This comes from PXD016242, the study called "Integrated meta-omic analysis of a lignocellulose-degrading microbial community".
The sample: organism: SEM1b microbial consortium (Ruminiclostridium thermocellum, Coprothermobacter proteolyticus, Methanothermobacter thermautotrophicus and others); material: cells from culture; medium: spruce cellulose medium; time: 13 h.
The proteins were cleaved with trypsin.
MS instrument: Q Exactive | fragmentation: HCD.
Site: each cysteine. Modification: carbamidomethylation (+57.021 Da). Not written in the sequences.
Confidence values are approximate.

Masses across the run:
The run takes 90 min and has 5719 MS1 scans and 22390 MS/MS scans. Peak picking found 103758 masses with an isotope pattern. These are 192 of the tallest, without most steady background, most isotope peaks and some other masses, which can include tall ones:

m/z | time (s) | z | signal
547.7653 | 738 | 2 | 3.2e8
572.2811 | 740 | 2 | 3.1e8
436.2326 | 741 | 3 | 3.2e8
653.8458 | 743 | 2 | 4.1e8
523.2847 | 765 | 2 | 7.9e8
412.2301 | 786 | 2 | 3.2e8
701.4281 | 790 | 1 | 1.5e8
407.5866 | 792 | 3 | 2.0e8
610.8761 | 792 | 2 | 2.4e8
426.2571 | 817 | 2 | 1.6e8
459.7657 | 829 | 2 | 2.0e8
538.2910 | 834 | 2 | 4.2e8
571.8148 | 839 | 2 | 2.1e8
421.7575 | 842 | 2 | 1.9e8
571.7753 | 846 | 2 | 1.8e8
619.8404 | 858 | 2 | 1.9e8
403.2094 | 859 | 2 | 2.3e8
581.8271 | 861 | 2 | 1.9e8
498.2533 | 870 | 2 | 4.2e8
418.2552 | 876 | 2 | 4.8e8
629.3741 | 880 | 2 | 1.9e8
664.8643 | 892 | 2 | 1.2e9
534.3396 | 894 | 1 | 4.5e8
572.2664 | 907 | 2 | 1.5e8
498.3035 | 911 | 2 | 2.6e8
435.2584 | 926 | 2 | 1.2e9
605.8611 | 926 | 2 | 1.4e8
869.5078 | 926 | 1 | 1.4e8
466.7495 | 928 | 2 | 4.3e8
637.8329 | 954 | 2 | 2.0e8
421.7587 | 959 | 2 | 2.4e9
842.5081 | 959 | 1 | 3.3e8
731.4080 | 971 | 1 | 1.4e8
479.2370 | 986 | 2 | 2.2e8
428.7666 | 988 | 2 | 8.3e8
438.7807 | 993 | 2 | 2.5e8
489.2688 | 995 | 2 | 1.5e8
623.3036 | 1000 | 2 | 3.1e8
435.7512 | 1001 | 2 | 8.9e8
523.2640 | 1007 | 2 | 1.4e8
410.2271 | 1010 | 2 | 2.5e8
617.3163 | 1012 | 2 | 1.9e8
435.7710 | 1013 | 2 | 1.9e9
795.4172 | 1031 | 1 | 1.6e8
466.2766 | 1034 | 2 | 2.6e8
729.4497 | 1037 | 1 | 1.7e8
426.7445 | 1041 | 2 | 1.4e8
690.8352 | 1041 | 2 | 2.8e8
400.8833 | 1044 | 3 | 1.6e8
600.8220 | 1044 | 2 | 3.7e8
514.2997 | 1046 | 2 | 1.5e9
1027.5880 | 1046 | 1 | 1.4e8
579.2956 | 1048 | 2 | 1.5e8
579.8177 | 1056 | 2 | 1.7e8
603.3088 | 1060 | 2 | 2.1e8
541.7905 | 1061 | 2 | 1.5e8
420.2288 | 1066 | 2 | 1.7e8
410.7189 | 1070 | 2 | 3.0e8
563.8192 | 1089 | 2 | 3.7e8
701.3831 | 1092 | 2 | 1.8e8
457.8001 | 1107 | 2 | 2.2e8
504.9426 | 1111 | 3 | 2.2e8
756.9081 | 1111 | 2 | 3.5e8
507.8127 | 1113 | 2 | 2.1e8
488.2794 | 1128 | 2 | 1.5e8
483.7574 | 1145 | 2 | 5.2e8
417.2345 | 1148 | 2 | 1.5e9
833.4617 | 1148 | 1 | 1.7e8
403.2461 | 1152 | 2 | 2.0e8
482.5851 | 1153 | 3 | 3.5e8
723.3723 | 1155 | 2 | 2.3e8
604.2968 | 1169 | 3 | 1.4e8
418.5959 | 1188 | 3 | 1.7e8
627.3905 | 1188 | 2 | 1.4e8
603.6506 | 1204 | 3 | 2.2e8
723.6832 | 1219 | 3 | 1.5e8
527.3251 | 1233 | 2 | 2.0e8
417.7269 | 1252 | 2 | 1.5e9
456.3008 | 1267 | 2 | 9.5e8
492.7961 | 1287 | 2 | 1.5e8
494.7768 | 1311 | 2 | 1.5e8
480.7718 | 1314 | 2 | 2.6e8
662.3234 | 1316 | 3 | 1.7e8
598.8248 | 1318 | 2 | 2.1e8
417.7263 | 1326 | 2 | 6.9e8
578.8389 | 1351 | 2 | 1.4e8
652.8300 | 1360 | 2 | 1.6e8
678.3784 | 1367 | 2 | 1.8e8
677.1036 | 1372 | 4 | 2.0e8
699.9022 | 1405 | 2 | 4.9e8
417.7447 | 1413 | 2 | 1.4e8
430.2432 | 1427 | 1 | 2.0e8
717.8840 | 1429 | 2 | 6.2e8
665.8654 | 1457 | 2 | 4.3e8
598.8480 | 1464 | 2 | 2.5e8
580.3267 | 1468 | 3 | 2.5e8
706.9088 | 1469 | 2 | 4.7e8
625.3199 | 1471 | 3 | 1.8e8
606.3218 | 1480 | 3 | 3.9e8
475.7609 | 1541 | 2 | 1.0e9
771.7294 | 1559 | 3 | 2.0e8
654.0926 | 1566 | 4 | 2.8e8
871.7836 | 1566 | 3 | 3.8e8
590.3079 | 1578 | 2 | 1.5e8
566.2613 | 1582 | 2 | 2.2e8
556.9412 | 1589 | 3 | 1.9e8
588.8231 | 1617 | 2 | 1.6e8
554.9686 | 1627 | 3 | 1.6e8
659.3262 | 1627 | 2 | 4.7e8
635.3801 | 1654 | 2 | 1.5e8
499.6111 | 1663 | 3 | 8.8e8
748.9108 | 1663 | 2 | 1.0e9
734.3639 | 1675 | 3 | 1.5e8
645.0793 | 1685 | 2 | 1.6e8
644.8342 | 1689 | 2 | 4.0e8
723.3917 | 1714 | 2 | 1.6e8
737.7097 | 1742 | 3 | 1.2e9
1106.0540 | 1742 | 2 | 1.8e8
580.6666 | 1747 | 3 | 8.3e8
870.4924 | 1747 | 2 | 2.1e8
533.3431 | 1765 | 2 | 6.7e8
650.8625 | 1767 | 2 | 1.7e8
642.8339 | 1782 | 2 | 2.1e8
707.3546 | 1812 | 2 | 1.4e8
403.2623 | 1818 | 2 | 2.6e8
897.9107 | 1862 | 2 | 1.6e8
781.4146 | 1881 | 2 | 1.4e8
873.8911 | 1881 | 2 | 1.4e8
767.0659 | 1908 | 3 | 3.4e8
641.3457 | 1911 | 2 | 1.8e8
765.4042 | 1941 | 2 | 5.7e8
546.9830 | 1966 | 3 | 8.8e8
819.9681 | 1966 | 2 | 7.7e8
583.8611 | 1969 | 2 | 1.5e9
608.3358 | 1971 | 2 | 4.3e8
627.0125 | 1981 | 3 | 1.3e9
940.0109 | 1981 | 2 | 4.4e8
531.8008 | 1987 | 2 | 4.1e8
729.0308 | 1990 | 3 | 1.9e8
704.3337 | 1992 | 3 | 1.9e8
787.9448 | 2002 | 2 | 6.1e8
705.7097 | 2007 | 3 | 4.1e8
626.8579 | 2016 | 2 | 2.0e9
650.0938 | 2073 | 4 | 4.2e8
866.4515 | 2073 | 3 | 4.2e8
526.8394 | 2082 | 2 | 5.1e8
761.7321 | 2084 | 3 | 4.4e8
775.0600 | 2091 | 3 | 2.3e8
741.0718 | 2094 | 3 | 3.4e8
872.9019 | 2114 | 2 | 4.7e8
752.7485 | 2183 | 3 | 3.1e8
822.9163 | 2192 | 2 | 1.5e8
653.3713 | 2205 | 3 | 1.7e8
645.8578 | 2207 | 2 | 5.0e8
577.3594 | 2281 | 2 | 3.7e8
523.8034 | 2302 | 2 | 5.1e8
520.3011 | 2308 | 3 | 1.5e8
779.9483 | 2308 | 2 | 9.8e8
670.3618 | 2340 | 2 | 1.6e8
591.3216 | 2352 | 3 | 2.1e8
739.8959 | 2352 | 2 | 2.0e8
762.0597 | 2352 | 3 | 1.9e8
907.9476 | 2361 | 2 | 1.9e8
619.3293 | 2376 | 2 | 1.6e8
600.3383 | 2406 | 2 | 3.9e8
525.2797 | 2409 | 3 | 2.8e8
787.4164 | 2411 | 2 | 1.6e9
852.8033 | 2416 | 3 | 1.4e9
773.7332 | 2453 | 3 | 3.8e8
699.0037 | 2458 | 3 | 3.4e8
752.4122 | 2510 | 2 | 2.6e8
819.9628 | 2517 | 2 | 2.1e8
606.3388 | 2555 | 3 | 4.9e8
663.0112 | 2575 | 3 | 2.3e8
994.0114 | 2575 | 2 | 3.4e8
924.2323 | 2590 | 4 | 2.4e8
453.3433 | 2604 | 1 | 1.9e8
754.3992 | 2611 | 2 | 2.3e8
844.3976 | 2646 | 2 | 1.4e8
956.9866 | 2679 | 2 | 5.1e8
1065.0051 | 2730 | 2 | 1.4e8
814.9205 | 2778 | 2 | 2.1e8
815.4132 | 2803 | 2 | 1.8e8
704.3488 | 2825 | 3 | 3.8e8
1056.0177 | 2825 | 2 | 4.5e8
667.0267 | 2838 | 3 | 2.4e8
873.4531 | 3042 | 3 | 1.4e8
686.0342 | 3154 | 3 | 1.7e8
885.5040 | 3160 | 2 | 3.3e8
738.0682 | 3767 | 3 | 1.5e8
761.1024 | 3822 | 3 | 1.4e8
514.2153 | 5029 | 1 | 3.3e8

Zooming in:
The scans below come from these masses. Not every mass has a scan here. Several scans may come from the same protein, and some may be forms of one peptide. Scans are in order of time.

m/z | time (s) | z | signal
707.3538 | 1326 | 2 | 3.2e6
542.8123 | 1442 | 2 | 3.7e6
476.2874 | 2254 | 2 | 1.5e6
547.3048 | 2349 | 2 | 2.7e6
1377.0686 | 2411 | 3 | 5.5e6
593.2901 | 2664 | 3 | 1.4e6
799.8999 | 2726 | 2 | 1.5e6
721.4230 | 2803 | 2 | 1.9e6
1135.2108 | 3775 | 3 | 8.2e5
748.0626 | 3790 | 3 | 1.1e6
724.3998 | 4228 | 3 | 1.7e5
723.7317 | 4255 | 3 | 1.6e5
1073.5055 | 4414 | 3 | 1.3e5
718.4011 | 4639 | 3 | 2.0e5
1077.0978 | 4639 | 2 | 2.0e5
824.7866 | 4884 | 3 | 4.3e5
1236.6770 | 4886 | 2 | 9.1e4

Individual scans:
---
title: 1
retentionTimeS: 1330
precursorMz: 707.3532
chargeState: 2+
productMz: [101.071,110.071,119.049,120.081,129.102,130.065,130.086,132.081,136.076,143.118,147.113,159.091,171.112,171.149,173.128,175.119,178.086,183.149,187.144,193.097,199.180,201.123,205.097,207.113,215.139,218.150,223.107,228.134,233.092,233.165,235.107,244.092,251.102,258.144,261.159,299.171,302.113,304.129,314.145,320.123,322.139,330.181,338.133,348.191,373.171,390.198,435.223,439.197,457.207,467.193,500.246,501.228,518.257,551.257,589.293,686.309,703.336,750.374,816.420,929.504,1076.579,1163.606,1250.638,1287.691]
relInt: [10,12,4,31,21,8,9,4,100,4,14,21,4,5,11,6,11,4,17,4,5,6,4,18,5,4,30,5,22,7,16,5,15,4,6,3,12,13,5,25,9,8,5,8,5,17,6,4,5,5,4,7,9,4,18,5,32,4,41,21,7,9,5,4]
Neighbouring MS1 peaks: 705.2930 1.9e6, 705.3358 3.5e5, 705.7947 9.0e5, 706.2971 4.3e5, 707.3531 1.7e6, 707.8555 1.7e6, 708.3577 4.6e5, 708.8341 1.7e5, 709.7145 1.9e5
Match: YSSFLLNAQNEK
Estimated confidence: 99%
Protein: Glycosyltransferase (Cthe_3115, A3DK31, Acetivibrio thermocellus)
Assignments: y1 147.11, y3 390.20, y4 518.26, y5 589.29, y6 703.34, y7 816.42, y8 929.50, y9 1076.58, y10 1163.61, y11 1250.64, b2 251.10, b3 338.13, y1-H2O 129.10, y1-NH3 130.09, y2-H2O 258.14, y3-NH3 373.17, y4-H2O 500.25, y4-NH3 501.23, y6-NH3 686.31, b2-H2O 233.09, b3-H2O 320.12, b4-H2O 467.19, a2 223.11, int. SF-CO 207.11, int. LN 228.13, int. FL-CO 233.17, int. SF 235.11, int. NE 244.09, int. FL 261.16, int. LNA 299.17, int. SSF-H2O 304.13, int. NAQ 314.15, int. SSF 322.14, int. SFL-H2O 330.18, int. SFL 348.19, int. SSFL 435.22, imm(Q) 101.07, imm(F) 120.08, imm(Y) 136.08

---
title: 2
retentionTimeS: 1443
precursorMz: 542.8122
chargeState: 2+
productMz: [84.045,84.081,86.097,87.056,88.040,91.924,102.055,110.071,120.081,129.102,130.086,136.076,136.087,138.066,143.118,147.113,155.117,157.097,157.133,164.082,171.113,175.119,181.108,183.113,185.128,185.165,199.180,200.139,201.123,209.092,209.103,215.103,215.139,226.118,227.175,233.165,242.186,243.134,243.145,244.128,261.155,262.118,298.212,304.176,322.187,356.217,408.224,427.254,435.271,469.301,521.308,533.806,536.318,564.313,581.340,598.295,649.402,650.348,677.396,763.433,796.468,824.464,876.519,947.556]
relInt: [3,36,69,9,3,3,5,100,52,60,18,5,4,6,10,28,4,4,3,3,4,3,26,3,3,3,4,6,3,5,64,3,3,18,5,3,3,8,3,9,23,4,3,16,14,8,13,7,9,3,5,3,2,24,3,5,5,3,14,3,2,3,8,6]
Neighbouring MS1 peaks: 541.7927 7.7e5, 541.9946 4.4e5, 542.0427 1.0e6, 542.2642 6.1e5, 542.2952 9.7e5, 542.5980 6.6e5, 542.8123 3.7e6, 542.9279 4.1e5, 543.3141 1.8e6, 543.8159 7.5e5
Match: HALLEIFNK
Estimated confidence: 99%
Protein: Glycosyltransferase (Cthe_3115, A3DK31, Acetivibrio thermocellus)
Assignments: y1 147.11, y2 261.16, y3 408.22, y4 521.31, y5 650.35, y6 763.43, y7 876.52, y8 947.56, b2 209.10, b3 322.19, b4 435.27, b5 564.31, b6 677.40, b7 824.46, y1-H2O 129.10, y1-NH3 130.09, y2-H2O 243.15, y2-NH3 244.13, b3-H2O 304.18, a2 181.11, a5 536.32, a6 649.40, a7 796.47, prec-H2O^2 533.81, int. AL-CO 157.13, int. AL 185.13, int. LL-CO 199.18, int. LE-CO 215.14, int. LL 227.18, int. LE 243.13, int. FN 262.12, int. ALL 298.21, int. LLE 356.22, int. ALLE 427.25, int. LLEI 469.30, imm(E-H2O) 84.05, imm(K-NH3) 84.08, imm(L/I) 86.10, imm(N) 87.06, imm(E) 102.06, imm(H) 110.07, imm(F) 120.08

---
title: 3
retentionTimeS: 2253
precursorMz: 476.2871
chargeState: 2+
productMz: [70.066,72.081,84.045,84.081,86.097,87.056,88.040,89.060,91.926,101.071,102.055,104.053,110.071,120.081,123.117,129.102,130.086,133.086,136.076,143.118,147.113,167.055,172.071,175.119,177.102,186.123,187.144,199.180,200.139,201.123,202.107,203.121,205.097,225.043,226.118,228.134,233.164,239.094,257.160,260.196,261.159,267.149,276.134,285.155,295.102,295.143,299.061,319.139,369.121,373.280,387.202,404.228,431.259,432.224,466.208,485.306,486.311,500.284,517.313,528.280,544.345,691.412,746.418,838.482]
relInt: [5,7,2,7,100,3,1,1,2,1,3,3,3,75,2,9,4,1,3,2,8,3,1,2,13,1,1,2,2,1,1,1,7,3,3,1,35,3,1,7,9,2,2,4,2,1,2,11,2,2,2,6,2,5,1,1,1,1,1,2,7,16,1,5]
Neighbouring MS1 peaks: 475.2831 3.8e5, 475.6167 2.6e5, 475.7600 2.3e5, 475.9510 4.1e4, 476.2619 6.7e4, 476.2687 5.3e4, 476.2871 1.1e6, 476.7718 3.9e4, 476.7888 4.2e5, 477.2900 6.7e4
Match: LFFGNILK
Estimated confidence: 99%
Protein: Transcriptional regulator (Cthe_2890, A3DJF9, Acetivibrio thermocellus)
Assignments: y1 147.11, y2 260.20, y3 373.28, y5 544.35, y6 691.41, y7 838.48, b2 261.16, y1-H2O 129.10, y1-NH3 130.09, a2 233.16, int. GN 172.07, int. FG-CO 177.10, int. NI-CO 200.14, int. FG 205.10, int. NI 228.13, int. FF-CO 267.15, int. GNI 285.16, int. FF 295.14, int. FGN 319.14, int. FGNI 432.22, int. FFGN 466.21, imm(K-NH3) 84.08, imm(L/I) 86.10, imm(N) 87.06, imm(F) 120.08

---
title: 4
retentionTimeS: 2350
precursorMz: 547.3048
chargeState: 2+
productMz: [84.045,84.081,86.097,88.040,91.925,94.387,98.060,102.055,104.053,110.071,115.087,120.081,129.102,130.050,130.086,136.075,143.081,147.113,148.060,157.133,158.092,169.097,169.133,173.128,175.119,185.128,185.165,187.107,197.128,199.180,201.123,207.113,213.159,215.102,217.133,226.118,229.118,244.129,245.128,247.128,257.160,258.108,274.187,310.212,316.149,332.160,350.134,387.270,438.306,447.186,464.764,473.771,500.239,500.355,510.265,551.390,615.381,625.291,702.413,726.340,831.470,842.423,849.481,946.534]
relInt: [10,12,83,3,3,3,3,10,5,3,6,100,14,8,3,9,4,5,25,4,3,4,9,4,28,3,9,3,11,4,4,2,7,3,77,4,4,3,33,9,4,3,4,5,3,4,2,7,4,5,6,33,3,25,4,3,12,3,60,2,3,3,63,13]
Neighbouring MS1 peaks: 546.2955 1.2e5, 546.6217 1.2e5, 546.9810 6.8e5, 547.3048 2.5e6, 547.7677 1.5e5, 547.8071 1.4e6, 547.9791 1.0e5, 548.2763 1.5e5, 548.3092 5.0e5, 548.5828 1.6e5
Match: FPFSDIIVR
Estimated confidence: 99%
Protein: Aluminium resistance protein (COPRO5265_0827, B5Y8R9, Coprothermobacter proteolyticus)
Assignments: y1 175.12, y2 274.19, y3 387.27, y4 500.36, y5 615.38, y6 702.41, y7 849.48, y8 946.53, y8^2 473.77, b2 245.13, y1-NH3 158.09, y2-NH3 257.16, y7-H2O 831.47, y8-H2O^2 464.76, a2 217.13, int. IV-CO 185.17, int. DI-CO 201.12, int. IV 213.16, int. DI 229.12, int. SDI 316.15, int. PFS 332.16, int. FSD 350.13, int. PFSD 447.19, imm(L/I) 86.10, imm(D) 88.04, imm(F) 120.08

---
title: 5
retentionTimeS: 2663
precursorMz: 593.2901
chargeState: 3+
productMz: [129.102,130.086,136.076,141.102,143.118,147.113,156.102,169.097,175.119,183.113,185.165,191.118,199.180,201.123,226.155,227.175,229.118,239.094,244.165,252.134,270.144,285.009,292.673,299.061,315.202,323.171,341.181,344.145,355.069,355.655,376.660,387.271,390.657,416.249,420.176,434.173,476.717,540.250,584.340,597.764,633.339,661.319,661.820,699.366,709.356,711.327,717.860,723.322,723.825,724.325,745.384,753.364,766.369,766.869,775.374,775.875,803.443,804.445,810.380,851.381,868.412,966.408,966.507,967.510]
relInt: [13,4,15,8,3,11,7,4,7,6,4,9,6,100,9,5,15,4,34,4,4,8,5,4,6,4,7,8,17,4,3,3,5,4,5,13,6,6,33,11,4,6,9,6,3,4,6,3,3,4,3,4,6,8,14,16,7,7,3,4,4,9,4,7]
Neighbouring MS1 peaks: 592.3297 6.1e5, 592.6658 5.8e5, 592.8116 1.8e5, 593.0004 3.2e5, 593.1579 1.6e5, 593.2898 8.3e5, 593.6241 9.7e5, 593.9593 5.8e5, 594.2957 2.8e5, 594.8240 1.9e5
Match: VGAN[Deamidated]VQQVAM[Oxidation]AMGRDGR isolated at M+1
Estimated confidence: 15%
Close rivals: VPDTYM[Oxidation]KYFEMIPK (prob. 15%); VGANVQQVAM[Oxidation]AMGRDGR isolated at M+2 (prob. 10%); VGANVQQVAMAM[Oxidation]GRDGR isolated at M+2 (prob. 5%); other (prob. 55%)
Protein: UDP-glucose 6-dehydrogenase (Cthe_1352, A3DF55, Acetivibrio thermocellus), if the peptide is right
Assignments, assuming the first: y1 175.12, y4^2 252.13, y10^2 540.25, y13^2 717.86, y14^2 775.37, y14-H2O^2 766.37, a2 129.10, y14-H2O^2 iso1 766.87, y14^2 iso1 775.88

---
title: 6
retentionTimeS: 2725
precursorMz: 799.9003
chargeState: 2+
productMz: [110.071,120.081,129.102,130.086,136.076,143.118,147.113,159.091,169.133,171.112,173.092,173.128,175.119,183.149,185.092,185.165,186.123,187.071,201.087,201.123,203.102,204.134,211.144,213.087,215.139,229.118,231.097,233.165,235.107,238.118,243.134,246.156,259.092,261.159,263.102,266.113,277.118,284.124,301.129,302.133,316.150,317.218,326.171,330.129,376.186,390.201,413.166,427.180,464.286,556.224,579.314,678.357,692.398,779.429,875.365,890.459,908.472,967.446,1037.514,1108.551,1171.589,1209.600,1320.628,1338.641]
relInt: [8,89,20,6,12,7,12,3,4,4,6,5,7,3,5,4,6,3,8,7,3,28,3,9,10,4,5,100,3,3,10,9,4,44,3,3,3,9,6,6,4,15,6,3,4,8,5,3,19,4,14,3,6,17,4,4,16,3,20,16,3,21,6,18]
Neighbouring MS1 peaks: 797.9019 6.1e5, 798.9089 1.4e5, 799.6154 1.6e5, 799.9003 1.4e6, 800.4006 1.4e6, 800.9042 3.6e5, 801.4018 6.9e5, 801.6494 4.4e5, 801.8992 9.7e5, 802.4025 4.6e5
Match: FLETAEESLDFLGK
Estimated confidence: 99%
Protein: Glycosyltransferase (Cthe_3115, A3DK31, Acetivibrio thermocellus)
Assignments: y1 147.11, y2 204.13, y3 317.22, y4 464.29, y5 579.31, y6 692.40, y7 779.43, y8 908.47, y9 1037.51, y10 1108.55, y11 1209.60, y12 1338.64, b2 261.16, b3 390.20, y1-H2O 129.10, y1-NH3 130.09, y2-H2O 186.12, y8-H2O 890.46, y12-H2O 1320.63, a2 233.17, int. LG-CO 143.12, int. LG 171.11, int. TA 173.09, int. SL-CO 173.13, int. AE 201.09, int. SL 201.12, int. ET-CO 203.10, int. ET-H2O 213.09, int. LE-CO 215.14, int. LD 229.12, int. ET 231.10, int. DF-CO 235.11, int. LE 243.13, int. EE 259.09, int. DF 263.10, int. ETA-H2O 284.12, int. ETA 302.13, int. SLD 316.15, int. AEE 330.13, int. LDF 376.19, imm(F) 120.08

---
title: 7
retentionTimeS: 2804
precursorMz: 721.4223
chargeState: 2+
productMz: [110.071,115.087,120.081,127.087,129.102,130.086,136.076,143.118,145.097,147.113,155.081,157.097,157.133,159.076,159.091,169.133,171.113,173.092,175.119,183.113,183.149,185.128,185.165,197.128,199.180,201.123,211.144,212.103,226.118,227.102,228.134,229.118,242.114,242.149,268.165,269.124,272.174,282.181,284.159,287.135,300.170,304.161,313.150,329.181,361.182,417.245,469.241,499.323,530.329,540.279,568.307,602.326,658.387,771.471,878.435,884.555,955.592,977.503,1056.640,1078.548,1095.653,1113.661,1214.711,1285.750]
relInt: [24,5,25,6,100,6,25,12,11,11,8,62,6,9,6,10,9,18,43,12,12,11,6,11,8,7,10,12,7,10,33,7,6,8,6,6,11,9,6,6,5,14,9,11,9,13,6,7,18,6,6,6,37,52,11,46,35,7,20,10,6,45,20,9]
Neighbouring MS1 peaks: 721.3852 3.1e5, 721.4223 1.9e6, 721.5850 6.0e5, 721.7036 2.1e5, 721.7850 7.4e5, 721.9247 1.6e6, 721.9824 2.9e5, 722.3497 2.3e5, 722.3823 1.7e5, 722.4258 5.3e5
Match: GVATGTALLQLLER
Estimated confidence: 99%
Protein: Small ribosomal subunit protein uS4 (rpsD, B5Y961, Coprothermobacter proteolyticus)
Assignments: y1 175.12, y2 304.16, y3 417.25, y4 530.33, y5 658.39, y6 771.47, y7 884.56, y8 955.59, y9 1056.64, y10 1113.66, y11 1214.71, y12 1285.75, b2 157.10, b3 228.13, b4 329.18, y2-NH3 287.14, y10-H2O 1095.65, b6-H2O 469.24, b7-H2O 540.28, a2 129.10, int. VA-CO 143.12, int. AT-CO 145.10, int. AT-H2O 155.08, int. AL-CO 157.13, int. TG 159.08, int. VA 171.11, int. AT 173.09, int. AL 185.13, int. LQ 242.15

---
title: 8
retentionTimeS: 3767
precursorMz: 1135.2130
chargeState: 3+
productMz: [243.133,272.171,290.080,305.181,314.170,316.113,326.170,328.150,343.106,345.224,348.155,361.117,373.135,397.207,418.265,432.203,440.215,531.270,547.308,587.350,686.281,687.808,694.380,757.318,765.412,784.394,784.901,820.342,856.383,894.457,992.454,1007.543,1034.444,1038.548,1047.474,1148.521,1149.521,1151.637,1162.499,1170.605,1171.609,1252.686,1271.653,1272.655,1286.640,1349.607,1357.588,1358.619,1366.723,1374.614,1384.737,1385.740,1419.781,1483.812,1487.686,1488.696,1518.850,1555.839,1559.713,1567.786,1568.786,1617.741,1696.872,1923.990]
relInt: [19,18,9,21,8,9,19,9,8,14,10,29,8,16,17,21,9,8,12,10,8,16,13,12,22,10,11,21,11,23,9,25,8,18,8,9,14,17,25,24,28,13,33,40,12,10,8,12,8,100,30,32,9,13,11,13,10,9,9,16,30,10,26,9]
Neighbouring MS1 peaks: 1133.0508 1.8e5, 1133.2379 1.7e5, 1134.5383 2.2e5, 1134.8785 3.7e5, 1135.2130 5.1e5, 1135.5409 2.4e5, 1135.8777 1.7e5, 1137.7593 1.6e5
Match: GKEQAEFDEQPVEACEAVLTYLEAFELTGK isolated at M+2
Estimated confidence: 99%
Protein: Glycosyltransferase (Cthe_3115, A3DK31, Acetivibrio thermocellus)
Assignments: y3 305.18, y4 418.27, y5 547.31, y6 694.38, y7 765.41, y8 894.46, y9 1007.54, y10 1170.61, y11 1271.65, y12 1384.74, y13 1483.81, b9 1034.44, b10 1162.50, b12 1358.62, b13 1487.69, y12-H2O 1366.72, int. LEA 314.17, int. PVE 326.17, int. EAC-H2O 343.11, int. AEF 348.16, int. EAC 361.12, int. DEQ 373.14, int. PVEA 397.21, int. PVEACE 686.28, y10 iso1 1171.61, y11 iso1 1272.66, y12 iso1 1385.74, b13 iso1 1488.70

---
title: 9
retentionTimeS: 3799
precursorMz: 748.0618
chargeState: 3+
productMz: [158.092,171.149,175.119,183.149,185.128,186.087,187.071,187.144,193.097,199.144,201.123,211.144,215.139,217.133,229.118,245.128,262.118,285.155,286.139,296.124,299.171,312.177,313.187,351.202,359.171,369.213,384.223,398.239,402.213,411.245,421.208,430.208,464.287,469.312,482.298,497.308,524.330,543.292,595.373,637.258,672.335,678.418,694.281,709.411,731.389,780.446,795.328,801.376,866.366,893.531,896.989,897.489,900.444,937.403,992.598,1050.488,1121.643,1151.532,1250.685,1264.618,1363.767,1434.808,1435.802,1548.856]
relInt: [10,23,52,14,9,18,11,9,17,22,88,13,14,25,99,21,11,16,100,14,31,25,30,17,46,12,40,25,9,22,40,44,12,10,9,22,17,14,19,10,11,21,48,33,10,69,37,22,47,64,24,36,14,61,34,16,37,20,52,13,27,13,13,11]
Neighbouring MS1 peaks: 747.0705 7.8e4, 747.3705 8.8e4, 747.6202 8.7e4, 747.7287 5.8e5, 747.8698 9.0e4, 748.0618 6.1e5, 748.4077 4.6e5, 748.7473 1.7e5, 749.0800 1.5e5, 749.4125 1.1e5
Match: VEGYPFNALEEVIANALVHR isolated at M+1
Estimated confidence: 99%
Protein: Transcriptional regulator (Cthe_2890, A3DJF9, Acetivibrio thermocellus)
Assignments: y1 175.12, y2 312.18, y3 411.25, y4 524.33, y5 595.37, y6 709.41, y7 780.45, y8 893.53, y9 992.60, y10 1121.64, y11 1250.69, y12 1363.77, y13 1434.81, y14 1548.86, y16^2 896.99, b2 229.12, b3 286.14, y1-NH3 158.09, a2 201.12, int. AL 185.13, int. NA 186.09, int. EG 187.07, int. PF-CO 217.13, int. PF 245.13, int. FN 262.12, int. NAL 299.17, int. PFN 359.17, int. VIAN 398.24, int. PFNA 430.21, int. PFNAL 543.29, int. PFNALE 672.34, y16^2 iso1 897.49, y13 iso1 1435.80

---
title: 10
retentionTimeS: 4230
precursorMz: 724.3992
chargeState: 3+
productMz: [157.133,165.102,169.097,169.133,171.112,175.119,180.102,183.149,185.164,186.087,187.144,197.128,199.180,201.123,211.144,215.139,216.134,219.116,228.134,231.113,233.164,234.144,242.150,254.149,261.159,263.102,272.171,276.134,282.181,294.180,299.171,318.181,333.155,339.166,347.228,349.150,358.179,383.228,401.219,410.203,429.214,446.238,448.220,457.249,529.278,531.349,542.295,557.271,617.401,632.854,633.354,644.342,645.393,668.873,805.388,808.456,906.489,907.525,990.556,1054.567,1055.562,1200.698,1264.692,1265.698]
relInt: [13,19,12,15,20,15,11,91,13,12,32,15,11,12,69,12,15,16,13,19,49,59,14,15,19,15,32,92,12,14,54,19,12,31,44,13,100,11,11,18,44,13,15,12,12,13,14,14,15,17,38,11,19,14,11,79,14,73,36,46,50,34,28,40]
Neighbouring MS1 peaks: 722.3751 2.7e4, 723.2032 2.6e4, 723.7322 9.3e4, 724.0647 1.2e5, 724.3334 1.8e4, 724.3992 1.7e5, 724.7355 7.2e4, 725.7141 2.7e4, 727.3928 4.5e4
Match: GAFQGLFLAPIM[Oxidation]VYNALLSK isolated at M+2
Estimated confidence: 90%
Protein: Aluminium resistance protein (COPRO5265_0827, B5Y8R9, Coprothermobacter proteolyticus)
Assignments: y2 234.14, y3 347.23, y5 531.35, y6 645.39, y7 808.46, y8 907.53, y9 1054.57, y11 1264.69, y11^2 632.85, b3 276.13, y2-H2O 216.13, y9-CH4SO 990.56, y11-CH4SO 1200.70, b6-NH3 557.27, int. LAP 282.18, int. QGL 299.17, int. GLF 318.18, int. FQG 333.16, int. YNA 349.15, int. PIM[Oxidation] 358.18, int. APIM[Oxidation] 429.21, int. FQGL 446.24, int. VYNA 448.22, int. PIM[Oxidation]V 457.25, y11^2 iso1 633.35, y9 iso1 1055.56, y11 iso1 1265.70

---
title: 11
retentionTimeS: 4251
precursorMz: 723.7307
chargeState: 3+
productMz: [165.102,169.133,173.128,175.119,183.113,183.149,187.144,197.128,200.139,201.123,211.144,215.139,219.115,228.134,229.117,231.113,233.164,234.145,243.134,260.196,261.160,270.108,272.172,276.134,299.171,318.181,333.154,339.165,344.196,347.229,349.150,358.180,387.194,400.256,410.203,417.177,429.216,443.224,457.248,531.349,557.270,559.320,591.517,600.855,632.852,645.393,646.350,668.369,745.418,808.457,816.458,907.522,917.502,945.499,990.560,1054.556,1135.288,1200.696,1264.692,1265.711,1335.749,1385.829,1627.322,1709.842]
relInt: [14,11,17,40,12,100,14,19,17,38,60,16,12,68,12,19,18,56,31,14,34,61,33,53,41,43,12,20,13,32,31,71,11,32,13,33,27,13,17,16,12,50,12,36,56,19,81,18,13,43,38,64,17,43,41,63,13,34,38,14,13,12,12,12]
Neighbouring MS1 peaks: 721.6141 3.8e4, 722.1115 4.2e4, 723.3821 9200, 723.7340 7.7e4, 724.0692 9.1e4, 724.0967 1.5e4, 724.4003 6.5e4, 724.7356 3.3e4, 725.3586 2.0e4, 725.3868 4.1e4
Match: GAFQGLFLAPIM[Oxidation]VYNALLSK
Estimated confidence: 99%
Protein: Aluminium resistance protein (COPRO5265_0827, B5Y8R9, Coprothermobacter proteolyticus)
Assignments: y2 234.15, y3 347.23, y5 531.35, y6 645.39, y7 808.46, y8 907.52, y9 1054.56, y11 1264.69, y11^2 632.85, y12^2 668.37, b3 276.13, y9-CH4SO 990.56, y11-CH4SO 1200.70, y11-CH4SO^2 600.86, b6-NH3 557.27, int. QGL 299.17, int. GLF 318.18, int. FQG 333.15, int. YNA 349.15, int. PIM[Oxidation] 358.18, int. APIM[Oxidation] 429.22, int. PIM[Oxidation]V 457.25

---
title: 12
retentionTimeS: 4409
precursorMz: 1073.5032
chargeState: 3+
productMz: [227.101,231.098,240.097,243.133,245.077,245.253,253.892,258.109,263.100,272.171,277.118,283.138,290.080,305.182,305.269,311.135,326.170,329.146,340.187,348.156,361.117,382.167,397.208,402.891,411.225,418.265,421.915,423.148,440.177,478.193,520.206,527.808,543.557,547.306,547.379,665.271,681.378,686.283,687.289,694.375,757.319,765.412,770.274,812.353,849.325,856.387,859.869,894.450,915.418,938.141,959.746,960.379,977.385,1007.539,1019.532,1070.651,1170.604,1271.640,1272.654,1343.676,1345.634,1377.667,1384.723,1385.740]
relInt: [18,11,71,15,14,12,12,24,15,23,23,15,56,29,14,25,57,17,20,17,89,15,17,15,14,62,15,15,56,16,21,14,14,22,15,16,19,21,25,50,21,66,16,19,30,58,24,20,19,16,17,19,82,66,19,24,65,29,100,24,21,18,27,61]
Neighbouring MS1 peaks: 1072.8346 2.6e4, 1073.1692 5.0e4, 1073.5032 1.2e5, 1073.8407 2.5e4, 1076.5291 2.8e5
Match: EQAEFDEQPVEACEAVLTYLEAFELTGK isolated at M+2
Estimated confidence: 99%
Protein: Glycosyltransferase (Cthe_3115, A3DK31, Acetivibrio thermocellus)
Assignments: y3 305.18, y4 418.27, y5 547.31, y6 694.38, y7 765.41, y8 894.45, y9 1007.54, y10 1170.60, y11 1271.64, y12 1384.72, b2 258.11, b3 329.15, b7 849.33, b8 977.39, b2-H2O 240.10, b3-H2O 311.14, b4-H2O 440.18, int. PVE 326.17, int. AEF 348.16, int. EAC 361.12, int. PVEA 397.21, int. FDEQ 520.21, int. PVEACE 686.28, int. PVEACE iso1 687.29, y11 iso1 1272.65

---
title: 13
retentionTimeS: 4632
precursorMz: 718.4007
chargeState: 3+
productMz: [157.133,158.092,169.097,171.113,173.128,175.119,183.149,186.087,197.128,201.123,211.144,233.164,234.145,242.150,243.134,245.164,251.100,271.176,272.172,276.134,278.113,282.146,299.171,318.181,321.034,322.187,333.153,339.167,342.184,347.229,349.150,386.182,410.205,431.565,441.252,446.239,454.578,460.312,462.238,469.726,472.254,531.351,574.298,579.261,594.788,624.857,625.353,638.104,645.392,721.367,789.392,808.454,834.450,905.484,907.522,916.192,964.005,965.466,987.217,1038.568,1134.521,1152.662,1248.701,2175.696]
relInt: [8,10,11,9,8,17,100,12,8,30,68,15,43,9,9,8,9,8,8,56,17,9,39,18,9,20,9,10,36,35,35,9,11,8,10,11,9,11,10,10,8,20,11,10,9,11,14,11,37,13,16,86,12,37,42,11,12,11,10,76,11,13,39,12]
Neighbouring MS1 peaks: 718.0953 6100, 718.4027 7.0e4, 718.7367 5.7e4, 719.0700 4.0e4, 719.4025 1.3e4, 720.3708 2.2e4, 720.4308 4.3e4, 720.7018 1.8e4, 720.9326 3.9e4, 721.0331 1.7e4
Compared with scan 11, this peptide measures about 15.99 Da lighter. The peaks in common include scan 11's b3, y2, y3, y5, y6, y7 and y8. Shifted by that mass, divided by the ion's charge: that scan's y9 to 1038.57, y11 to 1248.70, y11^2 to 624.86.
Match: GAFQGLFLAPIMVYNALLSK
Estimated confidence: 99%
Protein: Aluminium resistance protein (COPRO5265_0827, B5Y8R9, Coprothermobacter proteolyticus)
Assignments: y2 234.15, y3 347.23, y4 460.31, y5 531.35, y6 645.39, y7 808.45, y8 907.52, y9 1038.57, y11 1248.70, y11^2 624.86, b3 276.13, b6 574.30, b7 721.37, b8 834.45, b9 905.48, b4-H2O 386.18, int. QG-CO 158.09, int. AP 169.10, int. GL 171.11, int. LS-CO 173.13, int. PI-CO 183.15, int. QG 186.09, int. LS 201.12, int. PI 211.14, int. YN 278.11, int. QGL 299.17, int. GLF 318.18, int. FQG 333.15, int. PIM 342.18, int. YNA 349.15, int. PIMV 441.25, int. FQGL 446.24, y11^2 iso1 625.35

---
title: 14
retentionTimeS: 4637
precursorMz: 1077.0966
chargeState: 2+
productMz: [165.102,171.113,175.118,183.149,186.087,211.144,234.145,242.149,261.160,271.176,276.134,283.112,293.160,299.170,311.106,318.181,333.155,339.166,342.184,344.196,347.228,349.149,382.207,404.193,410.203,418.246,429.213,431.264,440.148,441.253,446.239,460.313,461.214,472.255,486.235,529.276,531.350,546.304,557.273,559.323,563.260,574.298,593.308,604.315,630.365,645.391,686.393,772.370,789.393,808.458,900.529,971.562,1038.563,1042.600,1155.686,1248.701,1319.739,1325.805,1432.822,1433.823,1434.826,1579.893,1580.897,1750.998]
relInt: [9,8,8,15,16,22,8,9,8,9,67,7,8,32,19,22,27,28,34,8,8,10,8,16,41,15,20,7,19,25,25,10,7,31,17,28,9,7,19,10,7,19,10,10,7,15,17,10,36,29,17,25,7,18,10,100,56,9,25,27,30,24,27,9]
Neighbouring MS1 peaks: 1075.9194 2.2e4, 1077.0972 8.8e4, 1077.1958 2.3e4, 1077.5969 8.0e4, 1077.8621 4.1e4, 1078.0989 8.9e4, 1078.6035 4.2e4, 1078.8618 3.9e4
The same neutral mass as scan 13, at another charge and at about the same time. The peaks in common include that scan's y2, y3, y4, y5, y6, y7, y9 and y11.
Match: GAFQGLFLAPIMVYNALLSK
Estimated confidence: 99%
Protein: Aluminium resistance protein (COPRO5265_0827, B5Y8R9, Coprothermobacter proteolyticus)
Assignments: y2 234.15, y3 347.23, y4 460.31, y5 531.35, y6 645.39, y7 808.46, y9 1038.56, y11 1248.70, y12 1319.74, y13 1432.82, y14 1579.89, b3 276.13, b4 404.19, b5 461.21, b6 574.30, b6-NH3 557.27, a6 546.30, int. QGL 299.17, int. GLF 318.18, int. FQG 333.16, int. PIM 342.18, int. YNA 349.15, int. GLFL 431.26, int. PIMV 441.25, int. FQGL 446.24, int. PIMVY 604.32, y13 iso1 1433.82, y13 iso2 1434.83, y14 iso1 1580.90

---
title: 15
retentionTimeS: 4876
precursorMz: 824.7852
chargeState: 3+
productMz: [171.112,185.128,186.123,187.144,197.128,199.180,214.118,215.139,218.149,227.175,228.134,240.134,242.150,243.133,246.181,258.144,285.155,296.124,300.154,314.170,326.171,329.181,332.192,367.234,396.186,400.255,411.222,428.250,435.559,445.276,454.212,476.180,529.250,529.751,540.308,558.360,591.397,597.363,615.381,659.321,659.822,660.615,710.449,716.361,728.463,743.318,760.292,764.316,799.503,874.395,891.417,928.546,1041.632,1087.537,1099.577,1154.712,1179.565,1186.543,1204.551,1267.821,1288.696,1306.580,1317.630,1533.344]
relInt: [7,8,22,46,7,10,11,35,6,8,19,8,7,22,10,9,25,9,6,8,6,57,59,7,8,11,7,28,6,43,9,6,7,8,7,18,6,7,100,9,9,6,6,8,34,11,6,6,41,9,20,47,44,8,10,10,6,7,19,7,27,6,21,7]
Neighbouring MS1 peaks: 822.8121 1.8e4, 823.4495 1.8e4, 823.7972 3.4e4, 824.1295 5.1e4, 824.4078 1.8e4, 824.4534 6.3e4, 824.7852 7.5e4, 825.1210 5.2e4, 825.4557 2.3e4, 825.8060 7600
Match: TLNVFSDNPSELILEALGIIGQK isolated at M+1
Estimated confidence: 99%
Protein: Transcriptional regulator (Cthe_2890, A3DJF9, Acetivibrio thermocellus)
Assignments: y3 332.19, y4 445.28, y5 558.36, y6 615.38, y7 728.46, y8 799.50, y8^2 400.26, y9 928.55, y10 1041.63, y11 1154.71, b2 215.14, b3 329.18, b4 428.25, b8 891.42, b11 1204.55, b12 1317.63, y2-NH3 258.14, b2-H2O 197.13, b4-NH3 411.22, b8-NH3 874.40, b11-H2O 1186.54, a2 187.14, int. LG 171.11, int. AL 185.13, int. NV-CO 186.12, int. LI-CO 199.18, int. NV 214.12, int. LI 227.18, int. LN 228.13, int. ALG 242.15, int. EL 243.13, int. LEA 314.17

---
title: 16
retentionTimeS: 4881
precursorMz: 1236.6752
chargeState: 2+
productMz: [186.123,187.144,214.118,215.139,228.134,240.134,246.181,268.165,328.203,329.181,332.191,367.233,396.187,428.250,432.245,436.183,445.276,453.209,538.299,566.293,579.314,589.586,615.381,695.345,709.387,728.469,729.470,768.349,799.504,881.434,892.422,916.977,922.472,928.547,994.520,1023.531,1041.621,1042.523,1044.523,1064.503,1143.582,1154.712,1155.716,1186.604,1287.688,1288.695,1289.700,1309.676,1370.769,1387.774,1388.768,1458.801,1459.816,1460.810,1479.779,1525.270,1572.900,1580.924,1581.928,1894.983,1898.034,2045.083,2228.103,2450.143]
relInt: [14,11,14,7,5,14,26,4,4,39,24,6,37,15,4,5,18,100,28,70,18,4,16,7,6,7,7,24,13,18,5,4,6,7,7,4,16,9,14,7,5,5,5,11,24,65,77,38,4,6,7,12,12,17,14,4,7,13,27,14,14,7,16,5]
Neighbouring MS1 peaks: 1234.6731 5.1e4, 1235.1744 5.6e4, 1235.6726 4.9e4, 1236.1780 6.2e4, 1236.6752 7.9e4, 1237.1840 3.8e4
Match: TLNVFSDNPSELILEALGIIGQK isolated at M+1
Estimated confidence: 55%
Close rivals: TLNVFSDN[Deamidated]PSELILEALGIIGQK (prob. 40%)
Either deamidation, or the instrument picked a heavier isotope.
Protein: Transcriptional regulator (Cthe_2890, A3DJF9, Acetivibrio thermocellus)
Assignments, assuming the first: y3 332.19, y4 445.28, y6 615.38, y7 728.47, y8 799.50, y9 928.55, y10 1041.62, y11 1154.71, y15 1580.92, b2 215.14, b3 329.18, b4 428.25, a2 187.14, y7 iso1 729.47, y11 iso1 1155.72, y15 iso1 1581.93

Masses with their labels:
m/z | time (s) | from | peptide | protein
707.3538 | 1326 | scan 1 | YSSFLLNAQNEK | Glycosyltransferase (A3DK31)
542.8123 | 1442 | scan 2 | HALLEIFNK | Glycosyltransferase (A3DK31)
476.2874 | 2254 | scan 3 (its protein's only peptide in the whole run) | LFFGNILK | Transcriptional regulator (A3DJF9) (rests on one peptide)
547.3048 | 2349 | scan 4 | FPFSDIIVR | Aluminium resistance protein (B5Y8R9)
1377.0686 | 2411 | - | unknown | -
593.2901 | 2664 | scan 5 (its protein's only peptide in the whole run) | VGAN[Deamidated]VQQVAM[Oxidation]AMGRDGR isolated at M+1 (only a guess) | UDP-glucose 6-dehydrogenase (A3DF55), if the peptide is right (rests on one peptide)
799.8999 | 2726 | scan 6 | FLETAEESLDFLGK | Glycosyltransferase (A3DK31)
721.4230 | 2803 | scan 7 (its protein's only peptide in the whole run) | GVATGTALLQLLER | rpsD (rests on one peptide)
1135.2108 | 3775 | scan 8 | GKEQAEFDEQPVEACEAVLTYLEAFELTGK isolated at M+2 | Glycosyltransferase (A3DK31)
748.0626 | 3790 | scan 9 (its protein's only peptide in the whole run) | VEGYPFNALEEVIANALVHR isolated at M+1 | Transcriptional regulator (A3DJF9) (rests on one peptide)
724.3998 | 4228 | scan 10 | GAFQGLFLAPIM[Oxidation]VYNALLSK isolated at M+2 | Aluminium resistance protein (B5Y8R9)
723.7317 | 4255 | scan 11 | GAFQGLFLAPIM[Oxidation]VYNALLSK | Aluminium resistance protein (B5Y8R9)
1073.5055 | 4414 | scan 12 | EQAEFDEQPVEACEAVLTYLEAFELTGK isolated at M+2 | Glycosyltransferase (A3DK31)
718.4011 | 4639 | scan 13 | GAFQGLFLAPIMVYNALLSK | Aluminium resistance protein (B5Y8R9)
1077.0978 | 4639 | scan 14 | GAFQGLFLAPIMVYNALLSK | Aluminium resistance protein (B5Y8R9)
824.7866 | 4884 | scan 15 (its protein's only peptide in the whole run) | TLNVFSDNPSELILEALGIIGQK isolated at M+1 | Transcriptional regulator (A3DJF9) (rests on one peptide)
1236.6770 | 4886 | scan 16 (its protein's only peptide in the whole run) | TLNVFSDNPSELILEALGIIGQK isolated at M+1 (uncertain) | Transcriptional regulator (A3DJF9) (rests on one peptide)

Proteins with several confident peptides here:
- Scans 1, 2, 6, 8 and 12: 5 peptides of Glycosyltransferase (Cthe_3115, A3DK31, Acetivibrio thermocellus). These scans cover residues 63-74, 119-127, 209-222 and 242-271 of its 337 residues.
- Scans 3, 9, 15 and 16: 3 peptides of Transcriptional regulator (Cthe_2890, A3DJF9, Acetivibrio thermocellus). These scans cover residues 175-197, 236-243 and 258-277 of its 389 residues.
- Scans 4, 10, 11, 13 and 14: 2 peptides of Aluminium resistance protein (COPRO5265_0827, B5Y8R9, Coprothermobacter proteolyticus). These scans cover residues 232-251 and 266-274 of its 363 residues.